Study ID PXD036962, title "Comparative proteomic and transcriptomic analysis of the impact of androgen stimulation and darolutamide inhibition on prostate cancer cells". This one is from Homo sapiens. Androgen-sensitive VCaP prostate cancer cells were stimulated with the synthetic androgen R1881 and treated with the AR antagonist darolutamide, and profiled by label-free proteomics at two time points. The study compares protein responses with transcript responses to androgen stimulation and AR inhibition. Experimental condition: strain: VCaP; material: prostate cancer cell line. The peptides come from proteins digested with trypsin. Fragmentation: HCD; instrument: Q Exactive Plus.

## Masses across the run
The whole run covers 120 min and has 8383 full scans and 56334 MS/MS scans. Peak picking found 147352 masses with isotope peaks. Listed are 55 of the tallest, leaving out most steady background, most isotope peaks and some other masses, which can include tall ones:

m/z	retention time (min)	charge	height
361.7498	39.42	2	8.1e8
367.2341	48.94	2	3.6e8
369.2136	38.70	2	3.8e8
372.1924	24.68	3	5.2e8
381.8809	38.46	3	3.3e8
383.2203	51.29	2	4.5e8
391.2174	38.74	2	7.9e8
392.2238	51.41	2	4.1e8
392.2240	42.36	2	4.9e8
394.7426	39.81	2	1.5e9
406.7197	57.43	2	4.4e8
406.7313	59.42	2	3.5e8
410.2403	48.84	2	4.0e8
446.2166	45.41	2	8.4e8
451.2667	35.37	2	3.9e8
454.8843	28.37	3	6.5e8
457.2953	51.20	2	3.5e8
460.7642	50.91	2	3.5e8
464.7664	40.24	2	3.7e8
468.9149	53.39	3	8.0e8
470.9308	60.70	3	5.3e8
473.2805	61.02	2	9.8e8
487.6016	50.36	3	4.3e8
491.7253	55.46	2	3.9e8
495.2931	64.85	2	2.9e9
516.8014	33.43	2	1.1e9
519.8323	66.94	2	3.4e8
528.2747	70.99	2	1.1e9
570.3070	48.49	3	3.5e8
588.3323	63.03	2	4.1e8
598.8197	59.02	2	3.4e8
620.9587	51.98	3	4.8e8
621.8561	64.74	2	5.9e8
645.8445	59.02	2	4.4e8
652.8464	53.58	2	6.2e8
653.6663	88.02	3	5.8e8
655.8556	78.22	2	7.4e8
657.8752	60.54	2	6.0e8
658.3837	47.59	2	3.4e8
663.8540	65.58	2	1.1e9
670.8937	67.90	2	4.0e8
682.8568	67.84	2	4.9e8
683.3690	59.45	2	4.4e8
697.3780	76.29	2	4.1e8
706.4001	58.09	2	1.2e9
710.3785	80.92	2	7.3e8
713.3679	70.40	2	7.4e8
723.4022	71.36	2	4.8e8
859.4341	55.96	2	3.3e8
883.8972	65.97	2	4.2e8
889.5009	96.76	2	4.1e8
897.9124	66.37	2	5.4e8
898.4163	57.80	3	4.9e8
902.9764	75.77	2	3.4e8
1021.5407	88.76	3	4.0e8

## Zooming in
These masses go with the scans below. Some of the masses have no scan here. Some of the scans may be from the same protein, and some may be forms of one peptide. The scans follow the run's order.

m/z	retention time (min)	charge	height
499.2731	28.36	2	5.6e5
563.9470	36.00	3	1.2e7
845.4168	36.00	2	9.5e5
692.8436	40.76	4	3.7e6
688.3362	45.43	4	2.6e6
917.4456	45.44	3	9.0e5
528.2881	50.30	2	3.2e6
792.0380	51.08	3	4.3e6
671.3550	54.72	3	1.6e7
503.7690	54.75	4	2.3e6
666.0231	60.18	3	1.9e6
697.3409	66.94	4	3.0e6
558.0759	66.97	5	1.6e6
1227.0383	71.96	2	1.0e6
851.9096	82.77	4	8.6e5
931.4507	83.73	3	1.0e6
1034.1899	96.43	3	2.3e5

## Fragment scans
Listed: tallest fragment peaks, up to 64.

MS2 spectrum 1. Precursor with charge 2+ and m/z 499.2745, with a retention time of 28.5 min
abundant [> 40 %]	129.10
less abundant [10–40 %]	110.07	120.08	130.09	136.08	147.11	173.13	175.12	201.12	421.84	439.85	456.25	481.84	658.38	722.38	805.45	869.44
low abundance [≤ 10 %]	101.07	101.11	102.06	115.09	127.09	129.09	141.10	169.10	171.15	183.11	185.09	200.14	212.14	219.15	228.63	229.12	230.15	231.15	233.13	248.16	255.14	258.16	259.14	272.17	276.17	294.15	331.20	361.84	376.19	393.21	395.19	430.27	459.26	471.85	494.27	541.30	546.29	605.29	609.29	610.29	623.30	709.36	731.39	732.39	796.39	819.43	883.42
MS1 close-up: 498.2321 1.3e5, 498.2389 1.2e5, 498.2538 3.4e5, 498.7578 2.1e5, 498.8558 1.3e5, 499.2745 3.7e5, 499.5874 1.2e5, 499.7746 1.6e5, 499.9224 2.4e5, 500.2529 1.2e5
Suggested sequence: KFVEVM[+15.9949]TK, very strong
From: Syntaxin-3 (STX3, Q13277)
Peak labels:
- 101.11: a(1)
- 102.06: Imm-E
- 120.08: Imm-F
- 129.10: y(1)-H2O
- 130.09: y(1)-NH3
- 147.11: y(1)
- 230.15: y(2)-H2O
- 248.16: y(2)
- 258.16: b(2)-H2O
- 259.14: b(2)-NH3
- 276.17: b(2)
- 331.20: y(3)-CH4SO
- 376.19: internal-FVE
- 395.19: y(3)
- 430.27: y(4)-CH4SO
- 494.27: y(4)
- 605.29: y(5)-H2O
- 623.30: y(5)
- 658.38: y(6)-CH4SO
- 722.38: y(6)
- 805.45: y(7)-CH4SO
- 869.44: y(7)

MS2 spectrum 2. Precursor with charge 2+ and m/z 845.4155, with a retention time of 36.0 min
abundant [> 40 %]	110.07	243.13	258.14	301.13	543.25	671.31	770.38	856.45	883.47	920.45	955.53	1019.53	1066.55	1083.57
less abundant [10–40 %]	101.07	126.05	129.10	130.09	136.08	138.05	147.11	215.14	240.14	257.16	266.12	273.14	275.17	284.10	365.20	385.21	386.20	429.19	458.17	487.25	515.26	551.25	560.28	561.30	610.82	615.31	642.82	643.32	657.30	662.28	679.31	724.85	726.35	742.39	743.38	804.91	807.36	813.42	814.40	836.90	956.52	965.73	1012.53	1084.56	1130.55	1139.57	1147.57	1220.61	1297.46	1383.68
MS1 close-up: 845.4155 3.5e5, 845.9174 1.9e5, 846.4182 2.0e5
Suggested sequence: LEYHQVIQQM[+15.9949]EQK, very strong
From: Nucleobindin-2 (NUCB2, P80303)
Peak labels:
- 101.07: Imm-Q
- 110.07: Imm-H
- 129.10: y(1)-H2O
- 130.09: y(1)-NH3
- 136.08: Imm-Y
- 147.11: y(1)
- 215.14: a(2)
- 243.13: b(2)
- 257.16: y(2)-H2O
- 258.14: y(2)-NH3
- 266.12: internal-HQ
- 273.14: internal-YH-CO
- 275.17: y(2)
- 301.13: internal-YH
- 365.20: internal-HQV
- 386.20: y(3)-H2O
- 429.19: internal-YHQ
- 487.25: y(4)-CH4SO
- 515.26: a(4)
- 543.25: b(4)
- 551.25: y(4)
- 561.30: b(9)-H2O^2
- 610.82: y(10)-CH4SO^2
- 615.31: y(5)-CH4SO
- 642.82: y(10)^2
- 643.32: a(5)
- 662.28: y(5)-NH3
- 671.31: b(5)
- 679.31: y(5)
- 742.39: a(6)
- 770.38: b(6)
- 807.36: y(6)
- 813.42: precursor-CH4SO^2
- 836.90: precursor-NH3^2
- 856.45: y(7)-CH4SO
- 883.47: b(7)
- 920.45: y(7)
- 1019.53: y(8)
- 1130.55: y(9)-NH3
- 1139.57: b(9)
- 1147.57: y(9)

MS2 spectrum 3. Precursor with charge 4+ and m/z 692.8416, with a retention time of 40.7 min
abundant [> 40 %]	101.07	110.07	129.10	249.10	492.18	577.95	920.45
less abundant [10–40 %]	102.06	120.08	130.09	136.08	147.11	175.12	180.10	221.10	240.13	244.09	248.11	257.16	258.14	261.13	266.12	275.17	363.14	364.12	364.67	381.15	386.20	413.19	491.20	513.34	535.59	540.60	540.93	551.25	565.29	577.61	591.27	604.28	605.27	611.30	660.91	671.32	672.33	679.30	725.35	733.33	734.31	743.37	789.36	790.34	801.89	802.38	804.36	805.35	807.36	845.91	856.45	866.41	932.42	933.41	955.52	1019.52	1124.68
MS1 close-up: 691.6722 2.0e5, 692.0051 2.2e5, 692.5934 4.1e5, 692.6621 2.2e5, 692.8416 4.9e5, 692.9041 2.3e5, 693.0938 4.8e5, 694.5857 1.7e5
Suggested sequence: QHDQLEAQKLEYHQVIQQM[+15.9949]EQK isolated at M+1, moderate / QHDQLEAQKLEYHQ[+0.9840]VIQQM[+15.9949]EQK, very weak
The extra dalton could be deamidation or an isotope peak.
From: Nucleobindin-2 (NUCB2, P80303)
Peak labels for the first candidate:
- 101.07: a(1)
- 102.06: Imm-E
- 110.07: Imm-H
- 129.10: y(1)-H2O
- 130.09: y(1)-NH3
- 136.08: Imm-Y
- 147.11: y(1)
- 244.09: internal-DQ
- 248.11: b(2)-H2O
- 249.10: b(2)-NH3
- 257.16: y(2)-H2O
- 258.14: y(2)-NH3
- 266.12: b(2)
- 275.17: y(2)
- 363.14: b(3)-H2O
- 364.12: b(3)-NH3
- 381.15: b(3)
- 386.20: y(3)-H2O
- 491.20: b(4)-H2O
- 492.18: b(4)-NH3
- 540.93: b(13)^3
- 551.25: y(4)
- 565.29: y(9)-H2O^2
- 604.28: b(5)-H2O
- 605.27: b(5)-NH3
- 679.30: y(5)
- 733.33: b(6)-H2O
- 734.31: b(6)-NH3
- 743.37: y(6)-CH4SO
- 789.36: y(6)-H2O
- 790.34: y(6)-NH3
- 801.89: b(13)-H2O^2
- 802.38: b(13)-NH3^2
- 804.36: b(7)-H2O
- 805.35: b(7)-NH3
- 807.36: y(6)
- 856.45: y(7)-CH4SO
- 866.41: b(14)-NH3^2
- 920.45: y(7)
- 932.42: b(8)-H2O
- 933.41: b(8)-NH3
- 955.52: y(8)-CH4SO
- 1019.52: y(8)

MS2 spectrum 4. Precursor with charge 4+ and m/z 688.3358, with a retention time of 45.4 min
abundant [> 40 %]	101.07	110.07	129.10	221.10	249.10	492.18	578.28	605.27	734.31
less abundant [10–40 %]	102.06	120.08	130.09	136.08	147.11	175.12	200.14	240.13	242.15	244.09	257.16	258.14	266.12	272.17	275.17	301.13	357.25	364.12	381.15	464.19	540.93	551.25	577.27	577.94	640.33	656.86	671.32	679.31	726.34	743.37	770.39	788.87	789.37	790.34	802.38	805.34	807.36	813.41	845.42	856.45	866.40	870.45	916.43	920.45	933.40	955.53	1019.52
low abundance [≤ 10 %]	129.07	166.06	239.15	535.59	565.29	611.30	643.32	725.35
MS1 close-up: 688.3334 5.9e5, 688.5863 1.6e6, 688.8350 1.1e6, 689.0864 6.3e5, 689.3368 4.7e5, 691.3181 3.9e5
Compared with scan 2, this peptide measures about 1060.50 Da heavier. The peaks in common include that scan's y(1), y(2), y(4), y(5), y(6), y(7) and y(8).
Suggested sequence: [-17.0265]-QHDQLEAQKLEYHQVIQQM[+15.9949]EQK, very strong
From: Nucleobindin-2 (NUCB2, P80303)
Peak labels:
- 101.07: Imm-Q
- 102.06: Imm-E
- 110.07: Imm-H
- 129.10: y(1)-H2O
- 130.09: y(1)-NH3
- 136.08: Imm-Y
- 147.11: y(1)
- 221.10: a(2)
- 242.15: internal-QL
- 244.09: internal-DQ
- 249.10: b(2)
- 257.16: y(2)-H2O
- 258.14: y(2)-NH3
- 266.12: internal-HQ
- 275.17: y(2)
- 301.13: internal-YH
- 364.12: b(3)
- 381.15: internal-HDQ
- 464.19: a(4)
- 492.18: b(4)
- 551.25: y(4)
- 565.29: y(9)-H2O^2
- 577.27: a(5)
- 577.94: b(14)^3
- 578.28: b(14)^3 M+1
- 605.27: b(5)
- 679.31: y(5)
- 734.31: b(6)
- 743.37: y(6)-CH4SO
- 788.87: y(12)^2
- 789.37: y(6)-H2O
- 790.34: y(6)-NH3
- 802.38: b(13)^2
- 805.34: b(7)
- 807.36: y(6)
- 813.41: y(13)-CH4SO^2
- 845.42: y(13)^2
- 856.45: y(7)-CH4SO
- 866.40: b(14)^2
- 920.45: y(7)
- 933.40: b(8)
- 1019.52: y(8)

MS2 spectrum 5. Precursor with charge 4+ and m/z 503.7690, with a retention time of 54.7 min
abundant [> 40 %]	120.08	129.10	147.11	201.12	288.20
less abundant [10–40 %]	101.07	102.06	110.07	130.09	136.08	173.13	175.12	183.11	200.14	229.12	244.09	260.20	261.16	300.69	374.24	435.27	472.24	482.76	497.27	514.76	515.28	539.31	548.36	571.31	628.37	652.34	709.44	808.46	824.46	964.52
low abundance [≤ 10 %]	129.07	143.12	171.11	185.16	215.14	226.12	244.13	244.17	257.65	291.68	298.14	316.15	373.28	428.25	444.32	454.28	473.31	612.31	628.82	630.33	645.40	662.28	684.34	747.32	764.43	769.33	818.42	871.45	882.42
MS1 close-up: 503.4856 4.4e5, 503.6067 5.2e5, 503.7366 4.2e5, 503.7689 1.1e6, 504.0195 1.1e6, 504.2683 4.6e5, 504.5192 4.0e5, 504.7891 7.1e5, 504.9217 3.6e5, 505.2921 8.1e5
Suggested sequence: AKLDSLQDIGM[+15.9949]DHQALLK, very strong
From: Nucleobindin-2 (NUCB2, P80303)
Peak labels:
- 101.07: Imm-Q
- 110.07: Imm-H
- 129.10: y(1)-H2O
- 130.09: y(1)-NH3
- 147.11: y(1)
- 183.11: b(2)-NH3
- 200.14: b(2)
- 260.20: y(2)
- 298.14: internal-LDS-H2O
- 316.15: internal-LDS
- 373.28: y(3)
- 428.25: b(4)
- 444.32: y(4)
- 482.76: y(9)-CH4SO^2
- 497.27: b(5)-H2O
- 514.76: y(9)^2
- 515.28: b(5)
- 539.31: y(10)-CH4SO^2
- 571.31: y(10)^2
- 628.37: b(6)
- 628.82: y(11)^2
- 684.34: y(12)-NH3^2
- 709.44: y(6)
- 824.46: y(7)
- 871.45: b(8)
- 964.52: y(9)-CH4SO

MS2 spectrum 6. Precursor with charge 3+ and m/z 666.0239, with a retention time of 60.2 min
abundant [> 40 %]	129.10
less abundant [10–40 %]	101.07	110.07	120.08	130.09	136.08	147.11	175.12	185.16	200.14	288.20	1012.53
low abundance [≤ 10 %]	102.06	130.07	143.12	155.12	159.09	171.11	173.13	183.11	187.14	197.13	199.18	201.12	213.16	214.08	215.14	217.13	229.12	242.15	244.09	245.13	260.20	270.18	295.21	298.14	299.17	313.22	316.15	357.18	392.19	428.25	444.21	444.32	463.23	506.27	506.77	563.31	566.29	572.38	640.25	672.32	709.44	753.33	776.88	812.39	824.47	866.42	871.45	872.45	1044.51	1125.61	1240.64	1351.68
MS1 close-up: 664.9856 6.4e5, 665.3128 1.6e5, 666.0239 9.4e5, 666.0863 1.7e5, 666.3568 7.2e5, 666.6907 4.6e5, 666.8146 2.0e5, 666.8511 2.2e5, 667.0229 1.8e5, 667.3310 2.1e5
Compared with scan 5, this peptide measures about 16.00 Da lighter. The peaks in common include that scan's b(2), b(4), b(8), y(1), y(2), y(4), y(6) and y(7). Moved by the same mass, divided by the ion's charge: scan 5's y(9)^2 to 506.77, y(10)^2 to 563.31.
Suggested sequence: AKLDSLQDIGMDHQALLK, very strong
From: Nucleobindin-2 (NUCB2, P80303)
Peak labels:
- 101.07: Imm-Q
- 110.07: Imm-H
- 129.10: y(1)-H2O
- 130.09: y(1)-NH3
- 147.11: y(1)
- 183.11: b(2)-NH3
- 187.14: y(3)^2
- 200.14: b(2)
- 260.20: y(2)
- 295.21: b(3)-H2O
- 298.14: internal-LDS-H2O
- 313.22: b(3)
- 316.15: internal-LDS
- 357.18: internal-LQD
- 428.25: b(4)
- 444.21: internal-DSLQ
- 444.32: y(4)
- 506.77: y(9)^2
- 563.31: y(10)^2
- 572.38: y(5)
- 709.44: y(6)
- 776.88: b(14)^2
- 812.39: b(15)^2
- 824.47: y(7)
- 871.45: b(8)
- 1012.53: y(9)
- 1125.61: y(10)
- 1240.64: y(11)
- 1351.68: y(12)-NH3

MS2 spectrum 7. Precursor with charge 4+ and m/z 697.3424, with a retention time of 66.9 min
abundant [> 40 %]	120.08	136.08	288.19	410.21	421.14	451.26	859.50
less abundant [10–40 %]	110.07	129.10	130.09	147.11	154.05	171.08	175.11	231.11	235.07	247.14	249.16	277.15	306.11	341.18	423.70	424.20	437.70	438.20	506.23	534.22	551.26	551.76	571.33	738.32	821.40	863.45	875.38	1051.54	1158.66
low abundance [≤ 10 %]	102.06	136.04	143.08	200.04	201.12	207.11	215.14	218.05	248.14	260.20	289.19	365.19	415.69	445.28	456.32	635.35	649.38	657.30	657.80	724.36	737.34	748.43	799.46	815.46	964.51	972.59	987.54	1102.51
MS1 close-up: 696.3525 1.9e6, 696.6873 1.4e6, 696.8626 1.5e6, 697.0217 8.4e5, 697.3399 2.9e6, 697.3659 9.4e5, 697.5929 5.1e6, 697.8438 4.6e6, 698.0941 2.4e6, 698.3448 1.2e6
Suggested sequence: QFDHLNHLNPDKFESTDLDM[+15.9949]LIK, strong
From: Nucleobindin-2 (NUCB2, P80303)
Peak labels:
- 102.06: Imm-E
- 110.07: Imm-H
- 120.08: Imm-F
- 129.10: y(1)-H2O
- 130.09: y(1)-NH3
- 147.11: y(1)
- 248.14: a(2)
- 260.20: y(2)
- 341.18: internal-PDK
- 437.70: b(7)-H2O^2
- 438.20: b(7)-NH3^2
- 456.32: y(4)-CH4SO
- 551.26: b(9)-H2O^2
- 551.76: b(9)-NH3^2
- 635.35: y(5)
- 657.30: b(11)-H2O^2
- 657.80: b(11)-NH3^2
- 737.34: b(6)-H2O
- 738.32: b(6)-NH3
- 748.43: y(6)
- 799.46: y(7)-CH4SO
- 863.45: y(7)
- 875.38: b(7)-NH3
- 964.51: y(8)
- 987.54: y(9)-CH4SO
- 1051.54: y(9)
- 1102.51: b(9)-NH3

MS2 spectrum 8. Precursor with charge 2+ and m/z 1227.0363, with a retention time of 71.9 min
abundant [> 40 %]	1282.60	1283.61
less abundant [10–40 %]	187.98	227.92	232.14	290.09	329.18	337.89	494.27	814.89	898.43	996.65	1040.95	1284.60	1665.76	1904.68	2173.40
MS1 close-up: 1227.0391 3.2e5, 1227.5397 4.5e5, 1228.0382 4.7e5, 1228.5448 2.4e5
Suggested sequence: DTASPYEM[+15.9949]M[+15.9949]LPSEAGFAEYVGR, weak
From: Thiosulfate sulfurtransferase (TST, Q16762), if the peptide is right
Peak labels:
- 232.14: y(2)
- 494.27: y(4)
- 898.43: y(8)
- 1282.60: y(12)
- 1283.61: y(12) M+1

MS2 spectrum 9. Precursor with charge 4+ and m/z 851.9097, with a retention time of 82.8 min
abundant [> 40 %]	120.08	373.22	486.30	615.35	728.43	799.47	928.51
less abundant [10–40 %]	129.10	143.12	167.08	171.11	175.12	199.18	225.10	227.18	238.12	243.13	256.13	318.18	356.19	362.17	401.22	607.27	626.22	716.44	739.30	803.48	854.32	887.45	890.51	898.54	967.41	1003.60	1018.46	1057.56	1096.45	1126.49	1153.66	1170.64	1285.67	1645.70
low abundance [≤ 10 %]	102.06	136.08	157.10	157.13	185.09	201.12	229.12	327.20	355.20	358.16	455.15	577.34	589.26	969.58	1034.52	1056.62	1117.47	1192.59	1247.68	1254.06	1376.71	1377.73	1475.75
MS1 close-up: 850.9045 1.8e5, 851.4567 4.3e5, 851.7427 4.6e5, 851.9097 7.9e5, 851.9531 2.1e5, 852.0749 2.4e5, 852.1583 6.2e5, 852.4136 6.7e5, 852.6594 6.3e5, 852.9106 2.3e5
Suggested sequence: SHDDGNIDLESDSFLKFDSEPSAVALELPTR, very strong
From: Protein SON (SON, P18583)
Peak labels:
- 102.06: Imm-E
- 120.08: Imm-F
- 157.10: internal-PS-CO
- 167.08: internal-PS-H2O
- 175.12: y(1)
- 185.09: internal-PS
- 201.12: internal-ID-CO
- 225.10: b(2)
- 229.12: internal-ID
- 238.12: internal-PSA-H2O
- 243.13: internal-LE
- 256.13: internal-PSA
- 355.20: internal-PSAV
- 356.19: y(3)-NH3
- 358.16: internal-DLE
- 373.22: y(3)
- 455.15: b(4)
- 486.30: y(4)
- 577.34: y(11)^2
- 615.35: y(5)
- 626.22: b(6)
- 728.43: y(6)
- 739.30: b(7)
- 799.47: y(7)
- 854.32: b(8)
- 898.54: y(8)
- 967.41: b(9)
- 969.58: y(9)
- 1018.46: b(18)^2
- 1096.45: b(10)
- 1117.47: b(20)-H2O^2
- 1126.49: b(20)^2
- 1153.66: y(11)
- 1254.06: b(23)^2
- 1475.75: y(27)^2
- 1645.70: b(15)
Apparently also in the isolation window: AVFVDLEPTVIDEVR (2+, m/z 851.46): b(2) 171.11, b(3) 318.18, y(8) 928.51, y(9) 1057.56, y(10) 1170.64, y(11) 1285.67

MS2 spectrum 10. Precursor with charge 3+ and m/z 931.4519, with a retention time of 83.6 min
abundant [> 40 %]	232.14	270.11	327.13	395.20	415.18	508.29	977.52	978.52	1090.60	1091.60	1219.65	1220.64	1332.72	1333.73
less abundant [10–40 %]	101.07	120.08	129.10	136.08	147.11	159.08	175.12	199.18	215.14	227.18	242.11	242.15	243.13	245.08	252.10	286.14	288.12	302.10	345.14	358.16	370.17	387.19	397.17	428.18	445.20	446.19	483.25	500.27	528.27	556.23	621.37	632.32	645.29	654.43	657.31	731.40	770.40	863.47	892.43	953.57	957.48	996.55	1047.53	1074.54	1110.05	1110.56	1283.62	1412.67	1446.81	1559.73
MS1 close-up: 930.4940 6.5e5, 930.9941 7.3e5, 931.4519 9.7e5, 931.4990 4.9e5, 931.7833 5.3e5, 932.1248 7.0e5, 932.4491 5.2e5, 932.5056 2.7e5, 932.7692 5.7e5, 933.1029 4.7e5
Suggested sequence: [+27.9949]-GTTGTQASFLQLFEGDDHKVEQLDK, strong
From: Adenylosuccinate lyase (ADSL, P30566)
Peak labels:
- 101.07: Imm-Q
- 120.08: Imm-F
- 129.10: y(1)-H2O
- 147.11: y(1)
- 159.08: a(2)
- 270.11: b(3)-H2O
- 288.12: b(3)
- 302.10: internal-EGD
- 327.13: b(4)-H2O
- 345.14: b(4)
- 428.18: b(5)-H2O
- 446.19: b(5)
- 556.23: b(6)-H2O
- 632.32: y(5)
- 645.29: b(7)
- 731.40: y(6)
- 892.43: y(15)-NH3^2
- 957.48: y(16)^2
- 996.55: y(8)
- 1074.54: y(18)^2
- 1110.05: y(19)^2
- 1110.56: y(19)^2 M+1
- 1283.62: y(11)
- 1412.67: y(12)
- 1559.73: y(13)

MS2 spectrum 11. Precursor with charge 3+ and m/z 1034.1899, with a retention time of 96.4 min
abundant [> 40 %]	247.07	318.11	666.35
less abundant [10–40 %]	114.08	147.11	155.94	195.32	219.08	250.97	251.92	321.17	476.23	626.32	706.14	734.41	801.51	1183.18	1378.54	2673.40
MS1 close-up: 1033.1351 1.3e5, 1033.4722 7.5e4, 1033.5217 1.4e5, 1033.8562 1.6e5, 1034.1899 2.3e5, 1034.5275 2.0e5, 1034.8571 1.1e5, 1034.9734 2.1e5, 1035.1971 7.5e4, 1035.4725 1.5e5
Suggested sequence: none found

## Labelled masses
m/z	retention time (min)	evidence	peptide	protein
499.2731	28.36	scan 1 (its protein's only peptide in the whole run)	KFVEVM[+15.9949]TK	STX3 (rests on one peptide)
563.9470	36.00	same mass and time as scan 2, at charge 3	LEYHQVIQQM[+15.9949]EQK	NUCB2
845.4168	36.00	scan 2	LEYHQVIQQM[+15.9949]EQK	NUCB2
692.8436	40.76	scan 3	QHDQLEAQKLEYHQVIQQM[+15.9949]EQK isolated at M+1 (uncertain)	NUCB2
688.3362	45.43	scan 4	[-17.0265]-QHDQLEAQKLEYHQVIQQM[+15.9949]EQK	NUCB2
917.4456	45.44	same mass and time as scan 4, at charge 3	[-17.0265]-QHDQLEAQKLEYHQVIQQM[+15.9949]EQK	NUCB2
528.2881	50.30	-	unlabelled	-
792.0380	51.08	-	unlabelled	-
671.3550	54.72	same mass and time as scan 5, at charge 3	AKLDSLQDIGM[+15.9949]DHQALLK	NUCB2
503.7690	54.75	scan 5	AKLDSLQDIGM[+15.9949]DHQALLK	NUCB2
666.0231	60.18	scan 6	AKLDSLQDIGMDHQALLK	NUCB2
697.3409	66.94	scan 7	QFDHLNHLNPDKFESTDLDM[+15.9949]LIK	NUCB2
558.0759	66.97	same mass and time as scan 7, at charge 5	QFDHLNHLNPDKFESTDLDM[+15.9949]LIK	NUCB2
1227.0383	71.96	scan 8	DTASPYEM[+15.9949]M[+15.9949]LPSEAGFAEYVGR (uncertain)	TST, if the peptide is right
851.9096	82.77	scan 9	SHDDGNIDLESDSFLKFDSEPSAVALELPTR	SON
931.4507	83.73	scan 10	[+27.9949]-GTTGTQASFLQLFEGDDHKVEQLDK	ADSL
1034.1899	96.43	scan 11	unlabelled	-

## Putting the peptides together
- Scans 2, 3, 4, 5, 6 and 7: 4 peptides of Nucleobindin-2 (NUCB2, P80303). These scans cover residues 120-160 and 378-399 of its 420 residues.